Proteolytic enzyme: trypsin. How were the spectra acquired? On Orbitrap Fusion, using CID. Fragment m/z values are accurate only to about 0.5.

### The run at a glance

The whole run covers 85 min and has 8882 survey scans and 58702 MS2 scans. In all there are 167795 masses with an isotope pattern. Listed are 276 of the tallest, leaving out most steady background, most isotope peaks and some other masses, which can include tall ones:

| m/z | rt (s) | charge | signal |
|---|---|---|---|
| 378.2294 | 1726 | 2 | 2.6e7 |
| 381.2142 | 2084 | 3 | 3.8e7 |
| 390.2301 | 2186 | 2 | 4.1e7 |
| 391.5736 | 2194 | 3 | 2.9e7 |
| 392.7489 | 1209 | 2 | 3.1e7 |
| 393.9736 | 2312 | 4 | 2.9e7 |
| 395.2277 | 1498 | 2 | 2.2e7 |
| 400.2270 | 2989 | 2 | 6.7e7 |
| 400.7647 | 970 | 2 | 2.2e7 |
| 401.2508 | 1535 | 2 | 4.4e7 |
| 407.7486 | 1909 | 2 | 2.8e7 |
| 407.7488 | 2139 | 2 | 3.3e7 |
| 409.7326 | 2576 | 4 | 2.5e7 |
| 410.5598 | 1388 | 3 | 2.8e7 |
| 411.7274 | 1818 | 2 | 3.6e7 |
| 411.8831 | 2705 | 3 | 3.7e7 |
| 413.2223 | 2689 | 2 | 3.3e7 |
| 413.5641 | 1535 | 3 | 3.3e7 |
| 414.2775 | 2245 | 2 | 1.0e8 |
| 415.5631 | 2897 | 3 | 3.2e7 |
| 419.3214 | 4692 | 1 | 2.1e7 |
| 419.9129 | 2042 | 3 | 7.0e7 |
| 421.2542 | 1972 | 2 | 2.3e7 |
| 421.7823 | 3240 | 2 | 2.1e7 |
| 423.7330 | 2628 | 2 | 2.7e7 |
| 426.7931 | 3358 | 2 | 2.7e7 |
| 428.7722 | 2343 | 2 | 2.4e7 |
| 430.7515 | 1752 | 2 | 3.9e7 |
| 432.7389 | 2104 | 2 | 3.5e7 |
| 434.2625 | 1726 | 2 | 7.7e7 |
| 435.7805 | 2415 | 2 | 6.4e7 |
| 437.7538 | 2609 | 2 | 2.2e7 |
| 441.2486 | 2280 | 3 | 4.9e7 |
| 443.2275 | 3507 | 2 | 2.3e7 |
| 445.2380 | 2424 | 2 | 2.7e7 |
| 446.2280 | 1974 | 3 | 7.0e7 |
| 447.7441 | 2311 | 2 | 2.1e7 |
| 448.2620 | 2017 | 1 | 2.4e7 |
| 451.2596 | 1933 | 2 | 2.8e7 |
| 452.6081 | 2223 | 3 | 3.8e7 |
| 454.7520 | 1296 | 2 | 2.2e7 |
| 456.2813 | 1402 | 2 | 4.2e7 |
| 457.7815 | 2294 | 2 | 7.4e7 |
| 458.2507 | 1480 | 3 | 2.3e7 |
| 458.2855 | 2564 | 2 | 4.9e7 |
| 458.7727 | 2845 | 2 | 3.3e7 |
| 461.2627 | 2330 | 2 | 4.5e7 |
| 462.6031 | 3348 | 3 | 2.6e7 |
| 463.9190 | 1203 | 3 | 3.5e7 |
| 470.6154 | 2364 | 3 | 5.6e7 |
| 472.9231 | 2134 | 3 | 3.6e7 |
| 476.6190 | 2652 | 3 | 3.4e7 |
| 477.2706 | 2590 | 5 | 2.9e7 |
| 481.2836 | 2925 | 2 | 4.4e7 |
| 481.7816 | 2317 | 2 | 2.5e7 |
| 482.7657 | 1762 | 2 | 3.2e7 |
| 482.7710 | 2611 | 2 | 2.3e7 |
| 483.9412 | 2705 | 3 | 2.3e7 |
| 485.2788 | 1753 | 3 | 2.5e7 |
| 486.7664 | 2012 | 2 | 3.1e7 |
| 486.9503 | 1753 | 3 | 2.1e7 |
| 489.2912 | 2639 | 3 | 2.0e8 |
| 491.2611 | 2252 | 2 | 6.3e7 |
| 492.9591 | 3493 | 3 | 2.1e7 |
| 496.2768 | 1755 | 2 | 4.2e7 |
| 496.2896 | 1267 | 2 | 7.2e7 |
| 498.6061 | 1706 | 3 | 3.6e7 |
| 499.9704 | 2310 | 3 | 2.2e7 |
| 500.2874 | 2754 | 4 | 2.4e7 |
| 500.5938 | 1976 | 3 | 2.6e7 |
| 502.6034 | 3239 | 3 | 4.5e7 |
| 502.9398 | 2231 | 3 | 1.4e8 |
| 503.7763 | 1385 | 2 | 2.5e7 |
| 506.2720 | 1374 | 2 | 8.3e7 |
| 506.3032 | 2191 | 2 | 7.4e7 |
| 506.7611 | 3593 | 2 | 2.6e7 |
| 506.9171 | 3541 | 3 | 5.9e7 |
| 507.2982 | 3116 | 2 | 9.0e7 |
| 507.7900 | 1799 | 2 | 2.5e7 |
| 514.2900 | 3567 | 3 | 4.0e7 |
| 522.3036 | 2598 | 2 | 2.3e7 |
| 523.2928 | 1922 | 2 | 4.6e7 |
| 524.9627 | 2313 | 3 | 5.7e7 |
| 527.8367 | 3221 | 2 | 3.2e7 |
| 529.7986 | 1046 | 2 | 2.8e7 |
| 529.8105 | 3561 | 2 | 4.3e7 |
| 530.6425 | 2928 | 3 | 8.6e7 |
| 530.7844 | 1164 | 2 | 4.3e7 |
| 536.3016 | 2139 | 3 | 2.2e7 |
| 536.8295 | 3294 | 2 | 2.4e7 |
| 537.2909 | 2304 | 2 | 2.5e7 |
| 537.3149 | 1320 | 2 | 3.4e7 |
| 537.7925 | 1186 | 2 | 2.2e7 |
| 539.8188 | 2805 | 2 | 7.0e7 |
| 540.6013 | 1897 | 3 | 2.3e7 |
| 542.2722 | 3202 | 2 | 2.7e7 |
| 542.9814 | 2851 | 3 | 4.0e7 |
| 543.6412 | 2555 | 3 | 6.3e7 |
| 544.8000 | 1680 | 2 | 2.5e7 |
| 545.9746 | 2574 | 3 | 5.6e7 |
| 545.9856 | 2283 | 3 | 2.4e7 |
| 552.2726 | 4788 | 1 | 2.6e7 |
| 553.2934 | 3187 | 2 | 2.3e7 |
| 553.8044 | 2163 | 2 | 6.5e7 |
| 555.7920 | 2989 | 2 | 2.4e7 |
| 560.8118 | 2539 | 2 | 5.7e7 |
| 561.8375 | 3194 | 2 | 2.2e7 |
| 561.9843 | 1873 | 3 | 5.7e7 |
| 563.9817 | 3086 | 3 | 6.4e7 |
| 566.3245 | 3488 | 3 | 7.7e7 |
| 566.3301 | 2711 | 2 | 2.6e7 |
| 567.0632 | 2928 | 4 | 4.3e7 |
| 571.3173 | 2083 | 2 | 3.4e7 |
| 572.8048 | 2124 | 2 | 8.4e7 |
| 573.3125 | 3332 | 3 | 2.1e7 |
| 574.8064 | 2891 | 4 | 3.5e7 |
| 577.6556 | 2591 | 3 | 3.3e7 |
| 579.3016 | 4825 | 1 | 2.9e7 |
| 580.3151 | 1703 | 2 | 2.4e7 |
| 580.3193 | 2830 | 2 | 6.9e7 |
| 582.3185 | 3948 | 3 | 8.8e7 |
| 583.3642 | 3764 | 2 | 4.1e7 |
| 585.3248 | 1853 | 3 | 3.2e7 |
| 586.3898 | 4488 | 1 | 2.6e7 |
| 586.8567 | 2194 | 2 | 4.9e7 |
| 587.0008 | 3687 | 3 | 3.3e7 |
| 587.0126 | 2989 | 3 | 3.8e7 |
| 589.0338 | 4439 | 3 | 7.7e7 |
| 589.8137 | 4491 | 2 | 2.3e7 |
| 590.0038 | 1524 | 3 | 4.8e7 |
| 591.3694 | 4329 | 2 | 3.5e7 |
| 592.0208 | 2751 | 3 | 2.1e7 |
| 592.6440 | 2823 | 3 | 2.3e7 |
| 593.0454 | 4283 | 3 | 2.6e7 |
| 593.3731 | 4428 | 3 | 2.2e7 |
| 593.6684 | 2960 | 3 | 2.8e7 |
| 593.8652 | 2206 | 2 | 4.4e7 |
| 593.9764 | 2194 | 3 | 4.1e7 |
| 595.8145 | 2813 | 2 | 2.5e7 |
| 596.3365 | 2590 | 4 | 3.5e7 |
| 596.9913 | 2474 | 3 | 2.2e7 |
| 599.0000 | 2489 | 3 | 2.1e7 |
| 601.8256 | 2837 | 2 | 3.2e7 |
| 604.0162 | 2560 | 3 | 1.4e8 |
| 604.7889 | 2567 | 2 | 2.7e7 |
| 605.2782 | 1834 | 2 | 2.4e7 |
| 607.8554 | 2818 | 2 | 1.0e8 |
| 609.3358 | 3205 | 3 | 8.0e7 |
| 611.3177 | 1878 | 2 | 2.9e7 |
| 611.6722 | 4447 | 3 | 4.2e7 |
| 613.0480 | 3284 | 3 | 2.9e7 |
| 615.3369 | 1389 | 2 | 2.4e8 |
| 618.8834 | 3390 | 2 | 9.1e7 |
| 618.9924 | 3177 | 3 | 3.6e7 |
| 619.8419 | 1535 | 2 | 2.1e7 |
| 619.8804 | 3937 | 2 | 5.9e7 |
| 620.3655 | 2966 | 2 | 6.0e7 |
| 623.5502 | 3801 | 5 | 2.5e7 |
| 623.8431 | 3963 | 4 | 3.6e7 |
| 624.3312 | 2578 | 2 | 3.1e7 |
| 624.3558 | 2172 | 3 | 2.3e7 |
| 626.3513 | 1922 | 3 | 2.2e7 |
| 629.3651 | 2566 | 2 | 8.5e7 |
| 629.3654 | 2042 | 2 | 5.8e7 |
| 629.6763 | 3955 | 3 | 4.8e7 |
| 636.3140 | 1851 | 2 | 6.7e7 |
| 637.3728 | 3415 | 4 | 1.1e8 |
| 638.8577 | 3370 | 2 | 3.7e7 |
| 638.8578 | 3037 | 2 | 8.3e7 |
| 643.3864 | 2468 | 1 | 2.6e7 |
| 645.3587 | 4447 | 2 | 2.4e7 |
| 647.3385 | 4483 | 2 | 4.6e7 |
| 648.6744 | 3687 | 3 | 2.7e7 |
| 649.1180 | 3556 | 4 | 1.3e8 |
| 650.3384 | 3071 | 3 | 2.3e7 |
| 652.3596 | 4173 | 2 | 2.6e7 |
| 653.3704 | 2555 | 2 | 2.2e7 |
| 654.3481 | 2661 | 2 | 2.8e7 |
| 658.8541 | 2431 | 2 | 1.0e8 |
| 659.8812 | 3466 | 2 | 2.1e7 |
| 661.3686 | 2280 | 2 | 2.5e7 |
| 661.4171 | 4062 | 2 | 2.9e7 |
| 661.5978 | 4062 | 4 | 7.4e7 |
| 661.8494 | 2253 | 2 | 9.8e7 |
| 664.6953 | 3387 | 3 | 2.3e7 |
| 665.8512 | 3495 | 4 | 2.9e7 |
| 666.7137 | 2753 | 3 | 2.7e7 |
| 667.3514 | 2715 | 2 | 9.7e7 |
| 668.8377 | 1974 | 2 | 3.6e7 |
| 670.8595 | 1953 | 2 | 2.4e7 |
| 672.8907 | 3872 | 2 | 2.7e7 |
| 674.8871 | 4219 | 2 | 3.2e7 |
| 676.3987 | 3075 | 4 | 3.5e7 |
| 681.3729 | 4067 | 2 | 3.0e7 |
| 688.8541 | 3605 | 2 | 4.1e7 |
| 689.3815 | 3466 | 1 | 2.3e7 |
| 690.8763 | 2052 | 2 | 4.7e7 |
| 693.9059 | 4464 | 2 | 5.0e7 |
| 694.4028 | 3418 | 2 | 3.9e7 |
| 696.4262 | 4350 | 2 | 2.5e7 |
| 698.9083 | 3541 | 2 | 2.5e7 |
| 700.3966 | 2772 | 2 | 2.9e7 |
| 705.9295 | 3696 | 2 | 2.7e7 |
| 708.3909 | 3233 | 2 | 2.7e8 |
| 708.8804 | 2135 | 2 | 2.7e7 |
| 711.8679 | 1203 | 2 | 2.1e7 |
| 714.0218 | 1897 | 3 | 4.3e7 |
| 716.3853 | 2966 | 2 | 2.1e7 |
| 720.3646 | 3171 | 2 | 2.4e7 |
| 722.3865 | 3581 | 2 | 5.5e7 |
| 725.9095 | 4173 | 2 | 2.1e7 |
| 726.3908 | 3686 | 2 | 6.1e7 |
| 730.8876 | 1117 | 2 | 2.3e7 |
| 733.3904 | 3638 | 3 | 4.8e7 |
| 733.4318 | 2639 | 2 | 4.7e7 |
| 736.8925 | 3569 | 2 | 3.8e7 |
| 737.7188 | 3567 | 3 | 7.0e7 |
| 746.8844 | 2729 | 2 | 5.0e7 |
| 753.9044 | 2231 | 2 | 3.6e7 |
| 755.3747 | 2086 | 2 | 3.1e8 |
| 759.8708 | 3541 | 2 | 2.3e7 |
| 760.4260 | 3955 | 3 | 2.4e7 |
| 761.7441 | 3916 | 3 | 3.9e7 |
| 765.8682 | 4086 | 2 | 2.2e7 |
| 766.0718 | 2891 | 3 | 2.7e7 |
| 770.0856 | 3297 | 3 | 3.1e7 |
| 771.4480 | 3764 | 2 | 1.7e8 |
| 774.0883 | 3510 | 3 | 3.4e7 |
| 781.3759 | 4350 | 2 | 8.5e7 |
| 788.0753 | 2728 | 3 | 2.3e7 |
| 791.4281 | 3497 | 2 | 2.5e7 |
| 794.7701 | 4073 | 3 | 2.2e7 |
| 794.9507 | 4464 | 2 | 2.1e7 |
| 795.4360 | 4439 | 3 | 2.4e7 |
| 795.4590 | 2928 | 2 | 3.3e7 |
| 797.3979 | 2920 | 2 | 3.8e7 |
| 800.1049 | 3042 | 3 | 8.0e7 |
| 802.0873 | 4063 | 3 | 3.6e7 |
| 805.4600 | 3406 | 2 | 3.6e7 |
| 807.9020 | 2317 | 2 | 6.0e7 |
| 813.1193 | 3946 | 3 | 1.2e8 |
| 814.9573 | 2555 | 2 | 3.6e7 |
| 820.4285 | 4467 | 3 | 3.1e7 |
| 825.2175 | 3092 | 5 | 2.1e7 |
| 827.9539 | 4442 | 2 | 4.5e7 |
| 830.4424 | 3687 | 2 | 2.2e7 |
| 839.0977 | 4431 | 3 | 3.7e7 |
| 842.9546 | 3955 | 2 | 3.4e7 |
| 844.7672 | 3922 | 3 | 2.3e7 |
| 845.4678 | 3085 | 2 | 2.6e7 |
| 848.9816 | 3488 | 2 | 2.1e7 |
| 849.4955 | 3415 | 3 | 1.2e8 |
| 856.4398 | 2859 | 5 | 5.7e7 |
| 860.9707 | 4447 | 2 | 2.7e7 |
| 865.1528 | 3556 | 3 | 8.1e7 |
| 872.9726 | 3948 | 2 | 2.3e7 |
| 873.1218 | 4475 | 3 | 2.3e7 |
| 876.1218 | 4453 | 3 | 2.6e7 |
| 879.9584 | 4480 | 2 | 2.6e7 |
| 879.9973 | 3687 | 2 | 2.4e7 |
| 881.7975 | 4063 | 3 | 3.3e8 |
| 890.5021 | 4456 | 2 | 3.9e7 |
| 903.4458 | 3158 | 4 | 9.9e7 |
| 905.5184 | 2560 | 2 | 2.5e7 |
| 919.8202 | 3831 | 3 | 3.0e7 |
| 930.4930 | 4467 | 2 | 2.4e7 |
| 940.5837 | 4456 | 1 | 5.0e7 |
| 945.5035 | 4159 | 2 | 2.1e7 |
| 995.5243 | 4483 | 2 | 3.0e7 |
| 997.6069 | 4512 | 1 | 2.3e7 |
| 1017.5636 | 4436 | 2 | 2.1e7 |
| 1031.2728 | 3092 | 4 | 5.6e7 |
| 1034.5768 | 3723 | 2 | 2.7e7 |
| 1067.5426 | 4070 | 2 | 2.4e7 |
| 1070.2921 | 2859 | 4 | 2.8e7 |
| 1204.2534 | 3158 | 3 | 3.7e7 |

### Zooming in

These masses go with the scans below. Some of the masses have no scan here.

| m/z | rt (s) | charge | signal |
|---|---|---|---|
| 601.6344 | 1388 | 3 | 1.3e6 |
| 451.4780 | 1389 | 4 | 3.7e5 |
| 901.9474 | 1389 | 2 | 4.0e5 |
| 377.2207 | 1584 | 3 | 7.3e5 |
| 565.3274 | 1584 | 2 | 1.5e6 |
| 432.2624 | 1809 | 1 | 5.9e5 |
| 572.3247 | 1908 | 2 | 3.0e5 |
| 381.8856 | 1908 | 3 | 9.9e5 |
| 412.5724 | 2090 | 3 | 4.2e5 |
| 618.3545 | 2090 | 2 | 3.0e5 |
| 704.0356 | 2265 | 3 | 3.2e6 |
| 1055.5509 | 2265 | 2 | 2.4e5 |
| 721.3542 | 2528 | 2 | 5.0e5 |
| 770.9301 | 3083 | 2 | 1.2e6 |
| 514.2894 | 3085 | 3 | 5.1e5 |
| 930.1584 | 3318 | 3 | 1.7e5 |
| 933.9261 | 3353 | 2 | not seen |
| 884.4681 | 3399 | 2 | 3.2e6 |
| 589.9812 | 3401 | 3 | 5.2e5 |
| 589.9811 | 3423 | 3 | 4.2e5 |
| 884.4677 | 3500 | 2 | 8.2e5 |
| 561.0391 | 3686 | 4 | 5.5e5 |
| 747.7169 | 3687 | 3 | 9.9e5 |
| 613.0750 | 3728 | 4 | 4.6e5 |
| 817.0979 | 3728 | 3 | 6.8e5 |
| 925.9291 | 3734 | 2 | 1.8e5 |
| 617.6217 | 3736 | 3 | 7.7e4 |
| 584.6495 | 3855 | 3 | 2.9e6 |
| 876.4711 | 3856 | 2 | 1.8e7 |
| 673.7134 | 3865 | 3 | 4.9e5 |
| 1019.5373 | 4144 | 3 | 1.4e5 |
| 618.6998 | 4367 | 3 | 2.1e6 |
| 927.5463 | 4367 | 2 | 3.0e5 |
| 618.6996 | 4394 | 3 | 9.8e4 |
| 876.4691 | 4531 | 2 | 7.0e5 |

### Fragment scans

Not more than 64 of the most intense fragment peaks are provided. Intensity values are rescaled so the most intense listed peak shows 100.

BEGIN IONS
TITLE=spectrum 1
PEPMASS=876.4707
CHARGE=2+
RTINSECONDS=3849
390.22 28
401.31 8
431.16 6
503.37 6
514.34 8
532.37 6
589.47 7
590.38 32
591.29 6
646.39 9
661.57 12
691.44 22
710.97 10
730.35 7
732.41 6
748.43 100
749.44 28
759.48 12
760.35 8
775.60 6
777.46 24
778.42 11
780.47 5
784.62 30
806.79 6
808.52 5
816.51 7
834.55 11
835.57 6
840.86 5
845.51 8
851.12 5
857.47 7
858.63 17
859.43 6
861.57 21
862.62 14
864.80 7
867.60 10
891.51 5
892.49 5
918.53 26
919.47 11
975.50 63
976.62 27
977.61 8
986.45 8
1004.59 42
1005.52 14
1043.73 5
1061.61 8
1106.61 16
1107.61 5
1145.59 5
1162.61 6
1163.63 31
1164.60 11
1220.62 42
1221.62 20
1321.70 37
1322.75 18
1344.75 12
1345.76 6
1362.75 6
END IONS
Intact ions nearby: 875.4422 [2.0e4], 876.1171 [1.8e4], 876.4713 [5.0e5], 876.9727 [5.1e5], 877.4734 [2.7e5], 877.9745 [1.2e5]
Interpretation: IAFVTGGMGGIGTSISQR
Confidence: very strong
Fragment assignments: y3 at 390.22; y4 at 503.37; y5 at 590.38; y6 at 691.44; y7 at 748.43; y8 at 861.57; y9 at 918.53; y10 at 975.50; y11 at 1106.61; y12 at 1163.63; y13 at 1220.62; y14 at 1321.70; y14 2+ at 661.57; y15 2+ at 710.97; y16 2+ at 784.62; b4 at 431.16; b5 at 532.37; b6 at 589.47; b7 at 646.39; b8 at 777.46; b9 at 834.55; b10 at 891.51; b11 at 1004.59; b12 at 1061.61; b13 at 1162.61; b15 at 1362.75; y7-H2O at 730.35; b5-H2O at 514.34; b8-H2O at 759.48; b9-H2O at 816.51; b15-H2O at 1344.75; prec-H2O 2+ at 867.60; y5 iso1 at 591.29; b8 iso1 at 778.42; b9 iso1 at 835.57; y8 iso1 at 862.62; y9 iso1 at 919.47; y10 iso1 at 976.62; b11 iso1 at 1005.52; y11 iso1 at 1107.61; y12 iso1 at 1164.60; y13 iso1 at 1221.62; y14 iso1 at 1322.75

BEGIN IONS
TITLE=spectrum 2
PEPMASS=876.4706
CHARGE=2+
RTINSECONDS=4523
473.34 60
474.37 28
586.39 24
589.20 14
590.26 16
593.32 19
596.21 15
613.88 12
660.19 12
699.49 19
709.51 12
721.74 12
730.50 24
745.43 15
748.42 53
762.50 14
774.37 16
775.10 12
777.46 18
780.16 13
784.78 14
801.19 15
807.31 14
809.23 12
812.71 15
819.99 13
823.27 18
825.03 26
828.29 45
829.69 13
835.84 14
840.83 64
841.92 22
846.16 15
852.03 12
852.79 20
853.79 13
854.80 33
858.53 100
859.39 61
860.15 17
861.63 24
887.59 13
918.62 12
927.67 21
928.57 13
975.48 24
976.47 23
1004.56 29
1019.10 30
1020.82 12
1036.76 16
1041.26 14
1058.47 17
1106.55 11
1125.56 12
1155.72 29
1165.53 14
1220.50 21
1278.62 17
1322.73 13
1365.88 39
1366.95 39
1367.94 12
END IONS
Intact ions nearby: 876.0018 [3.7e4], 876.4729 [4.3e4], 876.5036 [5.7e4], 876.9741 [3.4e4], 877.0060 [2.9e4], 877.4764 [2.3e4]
The same precursor as scan 1, but 11 min later. The peaks in common include that scan's b11, y5, y7, y8, y9, y10, y11 and y13.
Interpretation: IAFVTGGMGGIGTSISQR
Confidence: very strong
Fragment assignments: y5 at 590.26; y7 at 748.42; y8 at 861.63; y9 at 918.62; y10 at 975.48; y11 at 1106.55; y13 at 1220.50; y17 2+ at 819.99; b6 at 589.20; b8 at 777.46; b11 at 1004.56

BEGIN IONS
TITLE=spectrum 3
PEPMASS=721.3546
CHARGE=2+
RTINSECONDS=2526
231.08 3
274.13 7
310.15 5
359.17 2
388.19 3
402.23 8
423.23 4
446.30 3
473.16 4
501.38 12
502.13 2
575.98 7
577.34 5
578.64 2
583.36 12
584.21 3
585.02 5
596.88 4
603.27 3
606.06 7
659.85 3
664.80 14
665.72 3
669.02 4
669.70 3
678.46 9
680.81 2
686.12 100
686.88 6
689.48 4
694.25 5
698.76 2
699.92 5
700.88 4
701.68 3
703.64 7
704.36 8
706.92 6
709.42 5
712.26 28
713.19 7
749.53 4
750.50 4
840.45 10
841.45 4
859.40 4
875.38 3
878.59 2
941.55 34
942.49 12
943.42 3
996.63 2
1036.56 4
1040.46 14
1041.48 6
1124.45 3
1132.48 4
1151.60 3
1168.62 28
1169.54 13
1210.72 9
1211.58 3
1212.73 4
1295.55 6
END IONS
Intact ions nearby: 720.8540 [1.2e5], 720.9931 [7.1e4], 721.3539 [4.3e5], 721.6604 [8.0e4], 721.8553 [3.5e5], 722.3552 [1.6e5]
Interpretation: LC(cam)QVTQEC(cam)LYK
Confidence: very strong
Fragment assignments: y2 at 310.15; y3 at 423.23; y4 at 583.36; y6 at 840.45; y7 at 941.55; y8 at 1040.46; y9 at 1168.62; y10 2+ at 664.80; b2 at 274.13; b3 at 402.23; b4 at 501.38; b7 at 859.40; b9 at 1132.48; b10 at 1295.55; y9-NH3 at 1151.60; y4 iso1 at 584.21; y7 iso1 at 942.49; y8 iso1 at 1041.48; y9 iso1 at 1169.54

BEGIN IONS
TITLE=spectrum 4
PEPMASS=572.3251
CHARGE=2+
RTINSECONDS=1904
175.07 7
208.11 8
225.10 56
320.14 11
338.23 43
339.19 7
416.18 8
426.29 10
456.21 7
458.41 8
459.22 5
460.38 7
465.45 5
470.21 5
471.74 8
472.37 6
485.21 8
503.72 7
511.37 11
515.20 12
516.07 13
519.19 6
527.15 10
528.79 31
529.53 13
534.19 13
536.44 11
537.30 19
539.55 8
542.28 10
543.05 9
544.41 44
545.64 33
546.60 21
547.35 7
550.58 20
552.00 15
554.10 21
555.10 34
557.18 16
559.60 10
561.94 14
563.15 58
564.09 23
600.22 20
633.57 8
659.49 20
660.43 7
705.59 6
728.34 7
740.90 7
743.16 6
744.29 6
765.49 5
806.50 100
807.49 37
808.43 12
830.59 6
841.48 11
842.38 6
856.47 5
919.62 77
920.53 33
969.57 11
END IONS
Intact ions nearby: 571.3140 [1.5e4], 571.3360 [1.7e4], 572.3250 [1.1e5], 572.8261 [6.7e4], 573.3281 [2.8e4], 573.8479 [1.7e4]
Interpretation: SHIFDQLKR
Confidence: very strong
Fragment assignments: y1 at 175.07; y4 at 544.41; y5 at 659.49; y6 at 806.50; y7 at 919.62; y7 2+ at 460.38; y8 2+ at 528.79; b2 at 225.10; b3 at 338.23; b4 at 485.21; b5 at 600.22; b6 at 728.34; b7 at 841.48; b8 at 969.57; b3-H2O at 320.14; prec-H2O 2+ at 563.15; y5 iso1 at 660.43; y6 iso1 at 807.49; b7 iso1 at 842.38; y7 iso1 at 920.53

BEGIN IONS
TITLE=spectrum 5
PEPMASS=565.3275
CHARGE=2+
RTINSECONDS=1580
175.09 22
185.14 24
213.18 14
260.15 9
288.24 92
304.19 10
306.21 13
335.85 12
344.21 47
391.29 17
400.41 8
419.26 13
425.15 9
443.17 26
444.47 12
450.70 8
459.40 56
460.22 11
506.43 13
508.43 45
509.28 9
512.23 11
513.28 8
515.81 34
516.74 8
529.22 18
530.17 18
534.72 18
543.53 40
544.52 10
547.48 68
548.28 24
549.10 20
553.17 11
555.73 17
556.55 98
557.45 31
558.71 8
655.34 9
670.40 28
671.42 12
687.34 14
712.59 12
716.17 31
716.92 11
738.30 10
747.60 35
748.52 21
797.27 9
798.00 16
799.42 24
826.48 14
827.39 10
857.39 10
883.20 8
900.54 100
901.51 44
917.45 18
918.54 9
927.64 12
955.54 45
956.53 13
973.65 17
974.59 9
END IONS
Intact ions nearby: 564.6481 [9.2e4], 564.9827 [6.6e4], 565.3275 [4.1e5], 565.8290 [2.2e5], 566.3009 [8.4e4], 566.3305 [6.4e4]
Interpretation: VITENIRER
Confidence: very strong
Fragment assignments: y1 at 175.09; y2 at 304.19; y5 at 687.34; y5 2+ at 344.21; y7 at 917.45; y7 2+ at 459.40; y8 2+ at 515.81; b2 at 213.18; b4 at 443.17; b6 at 670.40; b7 at 826.48; b8 at 955.54; y6-NH3 at 799.42; a2 at 185.14; prec-H2O 2+ at 556.55; b6 iso1 at 671.42; y7 iso1 at 918.54; b8 iso1 at 956.53

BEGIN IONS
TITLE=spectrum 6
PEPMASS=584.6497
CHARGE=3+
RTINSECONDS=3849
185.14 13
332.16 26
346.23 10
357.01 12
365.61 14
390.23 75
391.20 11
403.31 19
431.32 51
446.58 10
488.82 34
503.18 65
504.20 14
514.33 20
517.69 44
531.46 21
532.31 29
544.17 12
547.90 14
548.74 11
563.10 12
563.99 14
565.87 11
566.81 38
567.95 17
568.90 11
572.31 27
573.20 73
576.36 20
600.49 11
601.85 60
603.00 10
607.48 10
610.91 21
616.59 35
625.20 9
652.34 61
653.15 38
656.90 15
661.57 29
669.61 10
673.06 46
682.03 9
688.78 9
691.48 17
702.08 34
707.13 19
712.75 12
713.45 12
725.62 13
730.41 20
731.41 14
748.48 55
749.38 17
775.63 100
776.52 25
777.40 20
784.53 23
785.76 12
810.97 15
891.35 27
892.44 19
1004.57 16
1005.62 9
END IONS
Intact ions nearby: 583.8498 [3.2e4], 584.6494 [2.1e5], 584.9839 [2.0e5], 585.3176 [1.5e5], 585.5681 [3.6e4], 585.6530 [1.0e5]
The same neutral mass as scan 1, in a different charge state and at about the same time. Shared peaks include that scan's b5, b10, b11, y3, y6, y7, y14 2+ and y16 2+.
Interpretation: IAFVTGGMGGIGTSISQR
Confidence: very strong
Fragment assignments: y3 at 390.23; y6 at 691.48; y6 2+ at 346.23; y7 at 748.48; y13 2+ at 610.91; y14 2+ at 661.57; y16 2+ at 784.53; b2 at 185.14; b3 at 332.16; b5 at 532.31; b10 at 891.35; b11 at 1004.57; b12 2+ at 531.46; b15 2+ at 682.03; b16 2+ at 725.62; y7-H2O at 730.41; b5-H2O at 514.33; b14-H2O 2+ at 616.59; b15-H2O 2+ at 673.06; a4 at 403.31; b4 or y8 2+ at 431.32; y4 or b11 2+ at 503.18; y5-H2O or b6-NH3 at 572.31; y3 iso1 at 391.20; y7 iso1 at 749.38; b10 iso1 at 892.44; b11 iso1 at 1005.62

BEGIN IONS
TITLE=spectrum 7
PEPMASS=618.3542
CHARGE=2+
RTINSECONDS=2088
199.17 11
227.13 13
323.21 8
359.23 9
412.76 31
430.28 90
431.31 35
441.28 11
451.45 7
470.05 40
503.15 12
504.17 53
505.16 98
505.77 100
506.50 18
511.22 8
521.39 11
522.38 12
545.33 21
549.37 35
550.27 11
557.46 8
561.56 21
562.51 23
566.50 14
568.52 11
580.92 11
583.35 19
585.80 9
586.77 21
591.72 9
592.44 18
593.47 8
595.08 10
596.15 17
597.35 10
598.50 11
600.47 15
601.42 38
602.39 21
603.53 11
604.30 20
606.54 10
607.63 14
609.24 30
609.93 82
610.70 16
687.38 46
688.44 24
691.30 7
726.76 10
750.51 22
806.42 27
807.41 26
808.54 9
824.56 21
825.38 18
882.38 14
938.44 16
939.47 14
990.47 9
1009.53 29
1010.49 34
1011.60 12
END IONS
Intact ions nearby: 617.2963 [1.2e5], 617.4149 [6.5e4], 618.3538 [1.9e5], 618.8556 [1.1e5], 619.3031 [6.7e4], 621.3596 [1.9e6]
Interpretation: LLAGGHAADALAR
Confidence: very strong
Fragment assignments: y3 at 359.23; y4 at 430.28; y5 at 545.33; y7 at 687.38; y8 at 824.56; y8 2+ at 412.76; y9 2+ at 441.28; y10 at 938.44; y10 2+ at 470.05; y11 at 1009.53; y11 2+ at 505.16; b2 at 227.13; b6 at 549.37; b8 at 691.30; b9 at 806.42; b11 at 990.47; a2 at 199.17; prec-H2O 2+ at 609.24; y4 iso1 at 431.31; b6 iso1 at 550.27; y7 iso1 at 688.44

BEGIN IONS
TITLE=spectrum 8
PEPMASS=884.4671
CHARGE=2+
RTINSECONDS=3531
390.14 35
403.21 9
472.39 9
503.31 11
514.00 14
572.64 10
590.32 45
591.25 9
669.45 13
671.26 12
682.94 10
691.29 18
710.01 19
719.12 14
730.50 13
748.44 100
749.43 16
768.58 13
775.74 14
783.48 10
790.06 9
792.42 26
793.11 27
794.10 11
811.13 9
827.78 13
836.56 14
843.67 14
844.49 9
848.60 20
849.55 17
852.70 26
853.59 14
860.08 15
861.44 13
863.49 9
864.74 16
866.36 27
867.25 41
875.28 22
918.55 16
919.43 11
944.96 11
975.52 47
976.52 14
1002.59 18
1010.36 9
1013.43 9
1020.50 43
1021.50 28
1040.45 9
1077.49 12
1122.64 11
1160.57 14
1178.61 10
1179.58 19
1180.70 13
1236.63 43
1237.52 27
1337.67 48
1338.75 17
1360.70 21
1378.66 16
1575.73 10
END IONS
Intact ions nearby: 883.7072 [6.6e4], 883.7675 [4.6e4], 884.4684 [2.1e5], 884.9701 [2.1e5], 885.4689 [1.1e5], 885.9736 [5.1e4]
Against scan 6, this peptide measures about 15.99 Da heavier. The peaks in common include that scan's y3, y6 and y7. Shifted by that mass, divided by the ion's charge: that scan's b11 to 1020.50, y14 2+ to 669.45, y16 2+ to 792.42.
Interpretation: IAFVTGGM(ox)GGIGTSISQR
Confidence: very strong
Fragment assignments: y3 at 390.14; y4 at 503.31; y5 at 590.32; y6 at 691.29; y7 at 748.44; y8 at 861.44; y9 at 918.55; y10 at 975.52; y11 at 1122.64; y12 at 1179.58; y13 at 1236.63; y14 at 1337.67; y14 2+ at 669.45; y15 2+ at 719.12; y16 2+ at 792.42; b11 at 1020.50; b12 at 1077.49; b13 at 1178.61; b15 at 1378.66; b11-H2O at 1002.59; b13-H2O at 1160.57; b15-H2O at 1360.70; b17-H2O at 1575.73; a4 at 403.21; y5 iso1 at 591.25; y7 iso1 at 749.43; y9 iso1 at 919.43; y10 iso1 at 976.52; b11 iso1 at 1021.50; y12 iso1 at 1180.70; y13 iso1 at 1237.52; y14 iso1 at 1338.75

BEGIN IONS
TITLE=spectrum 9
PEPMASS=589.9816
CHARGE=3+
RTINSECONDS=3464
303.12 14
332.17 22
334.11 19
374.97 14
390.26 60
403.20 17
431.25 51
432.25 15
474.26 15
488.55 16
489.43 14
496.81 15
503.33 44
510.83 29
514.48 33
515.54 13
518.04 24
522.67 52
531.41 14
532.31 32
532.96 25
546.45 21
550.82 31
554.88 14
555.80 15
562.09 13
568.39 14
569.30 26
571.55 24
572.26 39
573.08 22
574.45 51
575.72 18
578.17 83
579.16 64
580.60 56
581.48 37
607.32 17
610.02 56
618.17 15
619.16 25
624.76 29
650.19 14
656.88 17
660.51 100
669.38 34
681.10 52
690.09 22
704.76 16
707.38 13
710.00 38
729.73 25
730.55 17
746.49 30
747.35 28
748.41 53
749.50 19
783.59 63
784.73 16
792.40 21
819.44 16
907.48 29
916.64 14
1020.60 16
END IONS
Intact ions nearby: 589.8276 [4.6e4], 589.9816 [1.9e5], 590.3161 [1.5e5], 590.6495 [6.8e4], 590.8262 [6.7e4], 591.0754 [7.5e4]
The same neutral mass as scan 8, in a different charge state. The peaks in common include scan 8's b11, y3, y4, y7, y14 2+ and y16 2+.
Interpretation: IAFVTGGM(ox)GGIGTSISQR
Confidence: very strong
Fragment assignments: y2 at 303.12; y3 at 390.26; y4 at 503.33; y7 at 748.41; y7 2+ at 374.97; y10 2+ at 488.55; y11 2+ at 562.09; y13 2+ at 619.16; y14 2+ at 669.38; y16 2+ at 792.40; b3 at 332.17; b4 at 431.25; b5 at 532.31; b10 at 907.48; b11 at 1020.60; b11 2+ at 510.83; b15 2+ at 690.09; b15-H2O 2+ at 681.10; b4 iso1 at 432.25; y7 iso1 at 749.50

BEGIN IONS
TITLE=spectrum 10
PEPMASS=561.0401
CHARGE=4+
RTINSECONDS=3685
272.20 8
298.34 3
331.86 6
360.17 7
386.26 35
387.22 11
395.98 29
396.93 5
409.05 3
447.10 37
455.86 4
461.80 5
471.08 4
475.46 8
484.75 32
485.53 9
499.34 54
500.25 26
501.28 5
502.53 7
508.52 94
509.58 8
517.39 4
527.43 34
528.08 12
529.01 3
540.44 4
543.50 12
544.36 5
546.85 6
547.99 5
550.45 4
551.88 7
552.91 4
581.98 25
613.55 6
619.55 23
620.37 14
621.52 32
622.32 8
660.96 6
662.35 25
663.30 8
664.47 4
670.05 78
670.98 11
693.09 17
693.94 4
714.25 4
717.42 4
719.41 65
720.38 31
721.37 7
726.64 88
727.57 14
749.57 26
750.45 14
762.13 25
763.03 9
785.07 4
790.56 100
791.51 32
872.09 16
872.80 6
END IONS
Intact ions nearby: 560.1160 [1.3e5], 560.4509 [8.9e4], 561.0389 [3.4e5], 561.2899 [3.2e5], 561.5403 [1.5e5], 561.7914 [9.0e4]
Interpretation: RADEAHFIGEDPLAGYLNPR
Confidence: very strong
Fragment assignments: y2 at 272.20; y3 at 386.26; y4 at 499.34; y5 at 662.35; y6 at 719.41; y7 2+ at 395.98; b11 2+ at 621.52; b12 2+ at 670.05; b12 3+ at 447.10; b13 2+ at 726.64; b13 3+ at 484.75; b14 2+ at 762.13; b14 3+ at 508.52; b15 3+ at 527.43; b16 2+ at 872.09; b16 3+ at 581.98; b17 3+ at 619.55; b15 2+ or y7 at 790.56; y3 iso1 at 387.22; y6 iso1 at 720.38

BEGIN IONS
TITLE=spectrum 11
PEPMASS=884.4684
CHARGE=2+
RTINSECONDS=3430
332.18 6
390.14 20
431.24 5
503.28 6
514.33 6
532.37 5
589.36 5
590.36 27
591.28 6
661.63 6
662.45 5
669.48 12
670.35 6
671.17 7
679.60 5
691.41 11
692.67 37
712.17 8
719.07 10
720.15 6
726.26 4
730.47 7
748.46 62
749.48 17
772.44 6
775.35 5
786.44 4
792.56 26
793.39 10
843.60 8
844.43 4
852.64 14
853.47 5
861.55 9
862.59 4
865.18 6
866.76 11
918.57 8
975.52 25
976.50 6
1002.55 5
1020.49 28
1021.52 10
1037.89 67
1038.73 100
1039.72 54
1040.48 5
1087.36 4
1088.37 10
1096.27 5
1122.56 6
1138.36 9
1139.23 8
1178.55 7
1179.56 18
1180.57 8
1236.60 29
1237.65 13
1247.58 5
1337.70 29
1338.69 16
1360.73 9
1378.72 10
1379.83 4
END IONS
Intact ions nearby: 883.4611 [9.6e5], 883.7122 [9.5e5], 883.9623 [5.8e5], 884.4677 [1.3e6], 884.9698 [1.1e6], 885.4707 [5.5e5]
Same neutral mass as scan 9, at another charge. Shared peaks include scan 9's b4, b5, b11, y3, y4, y7, y14 2+ and y16 2+.
Interpretation: IAFVTGGM(ox)GGIGTSISQR
Confidence: very strong
Fragment assignments: y3 at 390.14; y4 at 503.28; y5 at 590.36; y6 at 691.41; y7 at 748.46; y8 at 861.55; y9 at 918.57; y10 at 975.52; y11 at 1122.56; y12 at 1179.56; y13 at 1236.60; y14 at 1337.70; y14 2+ at 669.48; y15 2+ at 719.07; y16 2+ at 792.56; b3 at 332.18; b4 at 431.24; b5 at 532.37; b6 at 589.36; b8 at 793.39; b11 at 1020.49; b13 at 1178.55; b15 at 1378.72; y7-H2O at 730.47; b5-H2O at 514.33; b8-H2O at 775.35; b11-H2O at 1002.55; b14-H2O at 1247.58; b15-H2O at 1360.73; y5 iso1 at 591.28; y7 iso1 at 749.48; y8 iso1 at 862.59; y10 iso1 at 976.50; b11 iso1 at 1021.52; y12 iso1 at 1180.57; y13 iso1 at 1237.65; y14 iso1 at 1338.69; b15 iso1 at 1379.83

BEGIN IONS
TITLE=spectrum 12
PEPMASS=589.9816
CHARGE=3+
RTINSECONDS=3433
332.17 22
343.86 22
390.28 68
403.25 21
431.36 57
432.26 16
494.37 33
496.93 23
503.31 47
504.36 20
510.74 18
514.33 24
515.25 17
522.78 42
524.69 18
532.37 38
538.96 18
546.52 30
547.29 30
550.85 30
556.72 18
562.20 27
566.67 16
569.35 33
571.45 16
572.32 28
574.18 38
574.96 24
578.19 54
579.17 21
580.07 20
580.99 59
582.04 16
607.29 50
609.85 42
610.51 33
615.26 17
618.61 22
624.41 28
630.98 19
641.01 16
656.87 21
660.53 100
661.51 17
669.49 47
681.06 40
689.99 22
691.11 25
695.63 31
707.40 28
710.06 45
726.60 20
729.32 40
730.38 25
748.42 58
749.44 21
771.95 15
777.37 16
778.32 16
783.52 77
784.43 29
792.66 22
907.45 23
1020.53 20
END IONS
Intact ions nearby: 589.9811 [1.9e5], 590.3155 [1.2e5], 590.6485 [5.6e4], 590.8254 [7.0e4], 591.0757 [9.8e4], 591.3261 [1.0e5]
The same precursor as scan 9. Shared peaks include scan 9's b11, b11 2+, b15 2+, y3, y4, y7, y14 2+ and y16 2+.
Interpretation: IAFVTGGM(ox)GGIGTSISQR
Confidence: very strong
Fragment assignments: y3 at 390.28; y4 at 503.31; y7 at 748.42; y14 2+ at 669.49; y16 2+ at 792.66; b3 at 332.17; b4 at 431.36; b5 at 532.37; b10 at 907.45; b11 at 1020.53; b11 2+ at 510.74; b15 2+ at 689.99; b5-H2O at 514.33; b13-H2O 2+ at 580.99; b15-H2O 2+ at 681.06; b4 iso1 at 432.26; y4 iso1 at 504.36; y7 iso1 at 749.44

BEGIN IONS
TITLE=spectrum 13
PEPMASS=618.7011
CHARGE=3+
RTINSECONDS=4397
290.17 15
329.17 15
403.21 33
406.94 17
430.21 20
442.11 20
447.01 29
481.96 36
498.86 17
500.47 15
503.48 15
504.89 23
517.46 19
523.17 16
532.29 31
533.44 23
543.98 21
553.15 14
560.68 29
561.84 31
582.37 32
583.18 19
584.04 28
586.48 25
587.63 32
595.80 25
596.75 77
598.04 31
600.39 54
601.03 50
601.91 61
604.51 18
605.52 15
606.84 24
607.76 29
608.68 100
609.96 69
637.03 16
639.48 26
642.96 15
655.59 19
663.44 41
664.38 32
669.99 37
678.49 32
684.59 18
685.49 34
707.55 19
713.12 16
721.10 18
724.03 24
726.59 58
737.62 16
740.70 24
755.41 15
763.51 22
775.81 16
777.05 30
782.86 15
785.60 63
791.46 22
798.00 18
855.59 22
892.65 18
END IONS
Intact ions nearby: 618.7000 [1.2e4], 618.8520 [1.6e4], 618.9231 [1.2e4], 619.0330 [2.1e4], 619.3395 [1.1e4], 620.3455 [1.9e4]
Interpretation: GATGRPVPLLTQFLLDR
Confidence: strong
Fragment assignments: y2 at 290.17; y3 at 403.21; y5 at 663.44; y6 at 791.46; y7 at 892.65; y8 2+ at 503.48; y10 2+ at 608.68; b7 at 639.48; b10 2+ at 481.96; b11 2+ at 532.29; b12 2+ at 596.75; b13 2+ at 669.99; b14 2+ at 726.59

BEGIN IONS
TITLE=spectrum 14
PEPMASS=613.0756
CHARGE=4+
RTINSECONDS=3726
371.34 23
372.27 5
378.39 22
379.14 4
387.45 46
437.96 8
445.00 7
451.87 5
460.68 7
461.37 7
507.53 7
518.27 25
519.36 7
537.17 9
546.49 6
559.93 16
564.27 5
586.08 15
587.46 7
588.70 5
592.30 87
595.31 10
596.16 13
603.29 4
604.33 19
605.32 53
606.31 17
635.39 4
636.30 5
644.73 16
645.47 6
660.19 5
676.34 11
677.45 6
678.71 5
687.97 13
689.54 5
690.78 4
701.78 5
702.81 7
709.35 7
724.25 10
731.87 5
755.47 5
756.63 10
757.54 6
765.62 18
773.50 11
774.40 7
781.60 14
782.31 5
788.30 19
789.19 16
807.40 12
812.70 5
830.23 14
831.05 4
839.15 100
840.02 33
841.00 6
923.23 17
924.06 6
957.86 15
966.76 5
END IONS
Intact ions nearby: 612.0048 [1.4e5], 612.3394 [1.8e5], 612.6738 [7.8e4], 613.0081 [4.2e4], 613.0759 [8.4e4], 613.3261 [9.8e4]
Interpretation: HLLEAADGILREQDDPASFPVR
Confidence: very strong
Fragment assignments: y3 at 371.34; y4 at 518.27; y5 at 605.32; y6 at 676.34; y7 at 773.50; y7 2+ at 387.45; y13 2+ at 765.62; b5 at 564.27; b6 at 635.39; b8 at 807.40; b11 2+ at 595.31; b13 2+ at 724.25; b14 2+ at 781.60; b15 2+ at 839.15; b15 3+ at 559.93; b16 3+ at 592.30; b17 2+ at 923.23; y3 iso1 at 372.27; y4 iso1 at 519.36; y5 iso1 at 606.31; y6 iso1 at 677.45; y7 iso1 at 774.40

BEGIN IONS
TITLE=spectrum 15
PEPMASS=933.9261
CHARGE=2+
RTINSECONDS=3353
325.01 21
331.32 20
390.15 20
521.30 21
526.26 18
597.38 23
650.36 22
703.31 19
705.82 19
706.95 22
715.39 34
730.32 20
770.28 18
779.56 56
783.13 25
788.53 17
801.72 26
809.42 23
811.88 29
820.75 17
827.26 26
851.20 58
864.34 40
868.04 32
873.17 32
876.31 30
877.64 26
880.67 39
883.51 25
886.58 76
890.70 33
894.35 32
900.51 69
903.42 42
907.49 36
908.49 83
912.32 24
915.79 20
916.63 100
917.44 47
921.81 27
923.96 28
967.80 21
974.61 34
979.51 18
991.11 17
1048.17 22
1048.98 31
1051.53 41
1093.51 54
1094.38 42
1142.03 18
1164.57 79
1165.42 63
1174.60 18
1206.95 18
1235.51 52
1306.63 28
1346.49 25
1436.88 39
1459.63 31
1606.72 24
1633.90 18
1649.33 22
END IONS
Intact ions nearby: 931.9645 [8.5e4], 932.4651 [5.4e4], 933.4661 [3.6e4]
Interpretation: SNMVEAAAEANEELM(ox)NK
Confidence: very strong
Fragment assignments: y4 at 521.30; y5 at 650.36; y6 at 779.56; y9 at 1093.51; y10 at 1164.57; y11 at 1235.51; y12 at 1306.63; y16 2+ at 890.70; b7 at 703.31; b9 at 903.42; b13 at 1346.49; b14 at 1459.63; b15 at 1606.72; y3-H2O at 390.15; y9 iso1 at 1094.38; y10 iso1 at 1165.42

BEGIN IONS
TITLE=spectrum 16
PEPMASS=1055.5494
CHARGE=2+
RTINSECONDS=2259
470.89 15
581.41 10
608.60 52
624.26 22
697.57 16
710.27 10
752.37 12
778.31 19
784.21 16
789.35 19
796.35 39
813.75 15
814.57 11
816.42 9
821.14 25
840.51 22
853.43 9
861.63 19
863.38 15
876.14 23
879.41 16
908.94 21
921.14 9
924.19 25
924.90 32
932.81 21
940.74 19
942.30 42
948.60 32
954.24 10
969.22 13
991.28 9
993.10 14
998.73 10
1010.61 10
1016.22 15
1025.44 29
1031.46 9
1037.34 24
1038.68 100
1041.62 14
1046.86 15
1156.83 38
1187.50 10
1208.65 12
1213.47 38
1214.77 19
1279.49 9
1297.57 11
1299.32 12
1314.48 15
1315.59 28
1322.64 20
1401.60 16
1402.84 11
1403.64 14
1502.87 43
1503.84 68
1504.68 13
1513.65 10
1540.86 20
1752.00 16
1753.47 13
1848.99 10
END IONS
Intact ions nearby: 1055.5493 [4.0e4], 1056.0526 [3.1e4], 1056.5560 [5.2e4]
Interpretation: LDNQHTSTGSQQGNVALLAR
Confidence: very strong
Fragment assignments: y8 at 813.75; y11 at 1156.83; y12 at 1213.47; y14 at 1401.60; y15 at 1502.87; b5 at 608.60; b7 at 796.35; b10 at 1041.62; b12 at 1297.57; b17 at 1752.00; b7-H2O at 778.31; b8-H2O at 879.41; b12-H2O at 1279.49; prec-H2O 2+ at 1046.86

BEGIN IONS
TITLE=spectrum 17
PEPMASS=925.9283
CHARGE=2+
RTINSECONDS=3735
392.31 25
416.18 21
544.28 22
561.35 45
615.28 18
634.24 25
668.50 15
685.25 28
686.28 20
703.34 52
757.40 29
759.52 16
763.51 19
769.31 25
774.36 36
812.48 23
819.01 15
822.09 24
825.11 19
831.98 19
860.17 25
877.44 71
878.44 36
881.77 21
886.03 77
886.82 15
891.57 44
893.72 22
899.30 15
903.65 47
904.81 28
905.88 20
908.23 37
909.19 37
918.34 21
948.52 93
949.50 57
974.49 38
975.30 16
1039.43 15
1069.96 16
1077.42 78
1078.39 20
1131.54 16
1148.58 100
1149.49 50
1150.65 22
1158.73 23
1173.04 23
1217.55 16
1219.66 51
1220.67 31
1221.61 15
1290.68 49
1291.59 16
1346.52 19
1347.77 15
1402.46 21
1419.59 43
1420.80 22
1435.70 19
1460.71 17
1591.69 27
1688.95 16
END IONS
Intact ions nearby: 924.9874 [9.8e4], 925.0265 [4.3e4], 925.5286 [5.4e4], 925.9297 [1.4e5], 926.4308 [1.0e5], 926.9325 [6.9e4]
Compared with scan 15, this peptide measures about 16.00 Da lighter. Shared peaks include that scan's b7 and b13. Shifted by that mass: that scan's y5 to 634.24, y6 to 763.51, y9 to 1077.42, y10 to 1148.58, y11 to 1219.66.
Interpretation: SNMVEAAAEANEELMNK
Confidence: very strong
Fragment assignments: y3 at 392.31; y5 at 634.24; y6 at 763.51; y7 at 877.44; y8 at 948.52; y9 at 1077.42; y10 at 1148.58; y11 at 1219.66; y12 at 1290.68; y13 at 1419.59; b5 at 561.35; b7 at 703.34; b8 at 774.36; b10 at 974.49; b12 at 1217.55; b13 at 1346.52; y10-NH3 at 1131.54; b5-NH3 at 544.28; b6-NH3 at 615.28; b8-NH3 at 757.40; y7 iso1 at 878.44; y8 iso1 at 949.50; b10 iso1 at 975.30; y9 iso1 at 1078.39; y10 iso1 at 1149.49; y11 iso1 at 1220.67; y12 iso1 at 1291.59

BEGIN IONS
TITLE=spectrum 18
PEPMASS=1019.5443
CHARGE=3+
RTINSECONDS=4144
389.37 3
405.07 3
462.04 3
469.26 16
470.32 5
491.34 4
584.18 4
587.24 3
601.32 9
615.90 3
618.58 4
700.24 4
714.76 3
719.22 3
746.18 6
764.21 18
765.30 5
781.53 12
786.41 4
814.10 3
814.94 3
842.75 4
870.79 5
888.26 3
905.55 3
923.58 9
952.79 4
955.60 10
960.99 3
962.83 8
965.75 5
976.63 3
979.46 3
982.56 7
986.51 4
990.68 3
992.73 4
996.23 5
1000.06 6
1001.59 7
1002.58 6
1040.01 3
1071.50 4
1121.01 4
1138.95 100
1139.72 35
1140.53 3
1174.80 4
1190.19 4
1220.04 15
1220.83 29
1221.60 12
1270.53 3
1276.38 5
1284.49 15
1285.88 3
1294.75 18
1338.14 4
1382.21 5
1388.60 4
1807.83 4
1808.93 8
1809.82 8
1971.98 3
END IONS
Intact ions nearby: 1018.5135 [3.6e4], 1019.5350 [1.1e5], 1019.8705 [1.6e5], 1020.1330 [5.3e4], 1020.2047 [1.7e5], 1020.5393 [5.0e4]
Interpretation: LDNFQYPTTNQGLEALVTKPEIDPQPK
Confidence: strong
Fragment assignments: y4 at 469.26; y5 at 584.18; y8 at 923.58; y21 2+ at 1138.95; y22 2+ at 1220.04; y23 2+ at 1284.49; b6 at 781.53; b8 at 979.46; b5-NH3 at 601.32; b6-NH3 at 764.21; b23-H2O 2+ at 1285.88; b23 2+ or a11 at 1294.75; y4 iso1 at 470.32; b6-NH3 iso1 at 765.30

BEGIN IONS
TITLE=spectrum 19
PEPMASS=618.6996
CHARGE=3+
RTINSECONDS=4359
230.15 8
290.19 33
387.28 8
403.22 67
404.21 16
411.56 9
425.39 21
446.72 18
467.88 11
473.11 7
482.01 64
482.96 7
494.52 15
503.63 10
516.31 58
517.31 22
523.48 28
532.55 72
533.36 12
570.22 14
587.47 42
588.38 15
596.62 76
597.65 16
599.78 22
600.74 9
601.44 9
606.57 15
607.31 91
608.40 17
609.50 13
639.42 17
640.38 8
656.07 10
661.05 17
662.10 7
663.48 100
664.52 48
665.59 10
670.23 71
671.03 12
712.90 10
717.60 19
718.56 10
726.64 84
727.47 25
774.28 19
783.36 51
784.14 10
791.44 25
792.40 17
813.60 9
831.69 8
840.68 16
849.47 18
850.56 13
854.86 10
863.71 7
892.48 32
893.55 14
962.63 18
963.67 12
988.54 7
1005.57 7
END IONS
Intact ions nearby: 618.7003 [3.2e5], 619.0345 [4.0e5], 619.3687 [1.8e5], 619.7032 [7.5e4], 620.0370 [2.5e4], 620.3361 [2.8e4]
The same precursor as scan 13. Shared peaks include scan 13's b13 2+, b14 2+, y2, y3, y5, y6, y7 and y8 2+.
Interpretation: GATGRPVPLLTQFLLDR
Confidence: very strong
Fragment assignments: y2 at 290.19; y3 at 403.22; y4 at 516.31; y5 at 663.48; y6 at 791.44; y7 at 892.48; y7 2+ at 446.72; y8 at 1005.57; y8 2+ at 503.63; y15 2+ at 863.71; b3 at 230.15; b7 at 639.42; b9 at 849.47; b9 2+ at 425.39; b10 at 962.63; b10 2+ at 482.01; b11 2+ at 532.55; b12 2+ at 596.62; b13 2+ at 670.23; b14 2+ at 726.64; b15 2+ at 783.36; b16 2+ at 840.68; y8-NH3 at 988.54; b12-H2O 2+ at 587.47; b13-H2O 2+ at 661.05; b14-H2O 2+ at 717.60; b16-H2O 2+ at 831.69; b11-H2O 2+ or y13 3+ at 523.48; y3 iso1 at 404.21; y4 iso1 at 517.31; b7 iso1 at 640.38; y5 iso1 at 664.52; y6 iso1 at 792.40; y7 iso1 at 893.55; b10 iso1 at 963.67

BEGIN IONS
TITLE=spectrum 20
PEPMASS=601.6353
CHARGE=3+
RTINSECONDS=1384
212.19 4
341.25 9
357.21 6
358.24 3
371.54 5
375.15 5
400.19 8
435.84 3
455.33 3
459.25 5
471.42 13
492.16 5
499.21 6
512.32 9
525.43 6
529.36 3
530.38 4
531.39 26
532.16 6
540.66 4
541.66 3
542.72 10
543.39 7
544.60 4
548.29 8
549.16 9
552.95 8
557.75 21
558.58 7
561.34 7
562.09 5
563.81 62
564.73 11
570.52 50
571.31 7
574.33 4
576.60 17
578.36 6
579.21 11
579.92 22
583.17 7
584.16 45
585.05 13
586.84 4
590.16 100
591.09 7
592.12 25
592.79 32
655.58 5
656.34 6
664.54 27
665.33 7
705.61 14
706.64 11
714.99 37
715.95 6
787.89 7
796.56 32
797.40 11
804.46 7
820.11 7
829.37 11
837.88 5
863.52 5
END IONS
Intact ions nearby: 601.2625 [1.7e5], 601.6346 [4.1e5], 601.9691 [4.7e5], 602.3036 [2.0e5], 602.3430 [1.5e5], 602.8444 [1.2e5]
Interpretation: NPYTNETIETKGGNHK
Confidence: very strong
Fragment assignments: y4 at 455.33; y5 at 512.32; y8 2+ at 435.84; y10 2+ at 542.72; y12 2+ at 664.54; y13 2+ at 714.99; y14 2+ at 796.56; y15 3+ at 563.81; b2 at 212.19; b3 at 375.15; b5 at 590.16; b15 2+ at 829.37; b3-H2O at 357.21; b5 iso1 at 591.09

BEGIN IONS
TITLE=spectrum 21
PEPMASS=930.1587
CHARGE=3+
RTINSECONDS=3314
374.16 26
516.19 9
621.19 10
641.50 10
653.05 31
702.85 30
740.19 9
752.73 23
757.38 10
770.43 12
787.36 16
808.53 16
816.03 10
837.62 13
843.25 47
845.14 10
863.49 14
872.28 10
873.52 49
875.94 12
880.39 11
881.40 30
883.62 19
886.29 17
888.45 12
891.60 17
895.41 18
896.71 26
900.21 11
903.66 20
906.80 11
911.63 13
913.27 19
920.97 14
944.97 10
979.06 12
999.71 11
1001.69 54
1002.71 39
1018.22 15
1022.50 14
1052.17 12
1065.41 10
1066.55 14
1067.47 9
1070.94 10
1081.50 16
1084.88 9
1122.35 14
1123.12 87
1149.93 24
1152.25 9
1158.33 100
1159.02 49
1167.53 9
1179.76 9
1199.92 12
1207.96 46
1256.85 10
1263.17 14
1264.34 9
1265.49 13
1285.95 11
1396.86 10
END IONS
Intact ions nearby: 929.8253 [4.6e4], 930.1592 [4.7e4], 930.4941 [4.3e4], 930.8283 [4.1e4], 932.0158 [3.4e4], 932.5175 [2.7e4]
Interpretation: FILVANQNSNAIVVM(ox)ERDPATGQAGR via the M+1 peak
Confidence: moderate
Fragment assignments: y8 at 757.38; y9 at 872.28; y12 2+ at 653.05; y15 2+ at 808.53; y19 2+ at 1001.69; y20 2+ at 1065.41; y22 2+ at 1158.33; y23 2+ at 1207.96; y24 3+ at 843.25; b3 at 374.16; b15 2+ at 816.03; b16 2+ at 880.39

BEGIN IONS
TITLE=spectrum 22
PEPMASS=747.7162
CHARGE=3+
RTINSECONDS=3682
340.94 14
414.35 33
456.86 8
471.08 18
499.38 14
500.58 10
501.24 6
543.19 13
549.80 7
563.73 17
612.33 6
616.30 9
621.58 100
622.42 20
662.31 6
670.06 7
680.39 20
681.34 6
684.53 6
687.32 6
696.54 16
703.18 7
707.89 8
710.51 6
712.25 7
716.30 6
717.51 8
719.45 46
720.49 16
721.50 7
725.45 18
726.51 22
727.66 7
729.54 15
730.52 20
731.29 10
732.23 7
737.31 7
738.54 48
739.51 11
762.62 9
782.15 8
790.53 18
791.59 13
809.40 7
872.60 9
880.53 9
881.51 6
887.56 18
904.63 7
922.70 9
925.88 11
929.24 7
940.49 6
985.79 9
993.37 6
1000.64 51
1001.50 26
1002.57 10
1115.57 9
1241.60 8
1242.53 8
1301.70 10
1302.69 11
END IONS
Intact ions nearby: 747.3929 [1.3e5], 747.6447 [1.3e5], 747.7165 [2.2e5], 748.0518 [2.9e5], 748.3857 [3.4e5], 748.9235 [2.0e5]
Same neutral mass as scan 10, in a different charge state and at about the same time. Shared peaks include scan 10's b11 2+, b12 2+, b13 2+, y4 and y6.
Interpretation: RADEAHFIGEDPLAGYLNPR
Confidence: very strong
Fragment assignments: y4 at 499.38; y6 at 719.45; y7 at 790.53; y9 at 1000.64; y10 at 1115.57; y12 at 1301.70; y13 2+ at 707.89; b5 at 543.19; b6 at 680.39; b6 2+ at 340.94; b7 2+ at 414.35; b8 at 940.49; b8 2+ at 471.08; b10 2+ at 563.73; b11 at 1241.60; b11 2+ at 621.58; b12 2+ at 670.06; b13 2+ at 726.51; b18 2+ at 985.79; b7-H2O at 809.40; b11-H2O 2+ at 612.33; b13-H2O 2+ at 717.51; b6 iso1 at 681.34; y6 iso1 at 720.49; y9 iso1 at 1001.50

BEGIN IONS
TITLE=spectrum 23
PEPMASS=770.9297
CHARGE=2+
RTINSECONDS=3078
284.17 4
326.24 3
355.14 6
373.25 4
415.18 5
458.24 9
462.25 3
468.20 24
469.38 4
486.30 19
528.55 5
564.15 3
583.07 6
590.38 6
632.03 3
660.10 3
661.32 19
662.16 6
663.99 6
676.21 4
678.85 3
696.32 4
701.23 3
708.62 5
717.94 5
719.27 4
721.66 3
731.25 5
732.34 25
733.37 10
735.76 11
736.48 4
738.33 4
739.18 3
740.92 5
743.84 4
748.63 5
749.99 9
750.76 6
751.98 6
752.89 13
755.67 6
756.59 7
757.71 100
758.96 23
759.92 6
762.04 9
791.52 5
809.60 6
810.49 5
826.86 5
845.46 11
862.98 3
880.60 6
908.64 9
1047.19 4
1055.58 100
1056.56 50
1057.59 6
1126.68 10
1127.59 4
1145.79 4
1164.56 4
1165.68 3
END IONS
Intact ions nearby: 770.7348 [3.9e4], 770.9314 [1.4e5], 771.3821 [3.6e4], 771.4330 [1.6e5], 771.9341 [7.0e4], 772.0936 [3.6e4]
Interpretation: LTEAAPLIAAQESAR
Confidence: very strong
Fragment assignments: y4 at 462.25; y5 at 590.38; y6 at 661.32; y7 at 732.34; y8 at 845.46; y10 at 1055.58; y11 at 1126.68; b4 at 415.18; b5 at 486.30; b8 at 809.60; b9 at 880.60; b3-H2O at 326.24; b5-H2O at 468.20; b8-H2O at 791.52; a5 at 458.24; prec-H2O 2+ at 762.04; b5-H2O iso1 at 469.38; y6 iso1 at 662.16; y7 iso1 at 733.37; y10 iso1 at 1056.56; y11 iso1 at 1127.59

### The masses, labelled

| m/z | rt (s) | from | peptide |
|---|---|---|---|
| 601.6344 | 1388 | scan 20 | NPYTNETIETKGGNHK |
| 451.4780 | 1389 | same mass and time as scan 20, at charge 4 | NPYTNETIETKGGNHK |
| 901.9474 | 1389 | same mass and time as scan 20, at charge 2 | NPYTNETIETKGGNHK |
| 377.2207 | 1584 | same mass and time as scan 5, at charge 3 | VITENIRER |
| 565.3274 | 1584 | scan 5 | VITENIRER |
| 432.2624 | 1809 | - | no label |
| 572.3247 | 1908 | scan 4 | SHIFDQLKR |
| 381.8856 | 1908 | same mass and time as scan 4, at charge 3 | SHIFDQLKR |
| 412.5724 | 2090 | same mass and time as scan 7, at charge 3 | LLAGGHAADALAR |
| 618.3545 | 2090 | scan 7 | LLAGGHAADALAR |
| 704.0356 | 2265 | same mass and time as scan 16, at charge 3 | LDNQHTSTGSQQGNVALLAR |
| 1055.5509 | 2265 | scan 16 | LDNQHTSTGSQQGNVALLAR |
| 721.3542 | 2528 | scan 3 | LC(cam)QVTQEC(cam)LYK |
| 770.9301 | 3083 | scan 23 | LTEAAPLIAAQESAR |
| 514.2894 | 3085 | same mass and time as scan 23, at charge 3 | LTEAAPLIAAQESAR |
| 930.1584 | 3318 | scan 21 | FILVANQNSNAIVVM(ox)ERDPATGQAGR via the M+1 peak (uncertain) |
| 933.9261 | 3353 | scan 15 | SNMVEAAAEANEELM(ox)NK |
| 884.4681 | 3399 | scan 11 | IAFVTGGM(ox)GGIGTSISQR |
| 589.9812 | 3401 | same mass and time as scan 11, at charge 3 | IAFVTGGM(ox)GGIGTSISQR |
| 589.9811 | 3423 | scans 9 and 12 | IAFVTGGM(ox)GGIGTSISQR |
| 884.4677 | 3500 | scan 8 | IAFVTGGM(ox)GGIGTSISQR |
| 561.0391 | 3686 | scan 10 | RADEAHFIGEDPLAGYLNPR |
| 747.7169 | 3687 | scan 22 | RADEAHFIGEDPLAGYLNPR |
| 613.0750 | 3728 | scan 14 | HLLEAADGILREQDDPASFPVR |
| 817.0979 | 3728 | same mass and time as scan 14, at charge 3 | HLLEAADGILREQDDPASFPVR |
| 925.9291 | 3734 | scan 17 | SNMVEAAAEANEELMNK |
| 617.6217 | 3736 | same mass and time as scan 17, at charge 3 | SNMVEAAAEANEELMNK |
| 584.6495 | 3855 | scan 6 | IAFVTGGMGGIGTSISQR |
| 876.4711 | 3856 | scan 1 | IAFVTGGMGGIGTSISQR |
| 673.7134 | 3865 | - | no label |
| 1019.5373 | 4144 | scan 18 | LDNFQYPTTNQGLEALVTKPEIDPQPK |
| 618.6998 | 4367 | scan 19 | GATGRPVPLLTQFLLDR |
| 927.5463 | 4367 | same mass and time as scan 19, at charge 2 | GATGRPVPLLTQFLLDR |
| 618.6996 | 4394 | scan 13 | GATGRPVPLLTQFLLDR |
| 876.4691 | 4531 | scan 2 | IAFVTGGMGGIGTSISQR |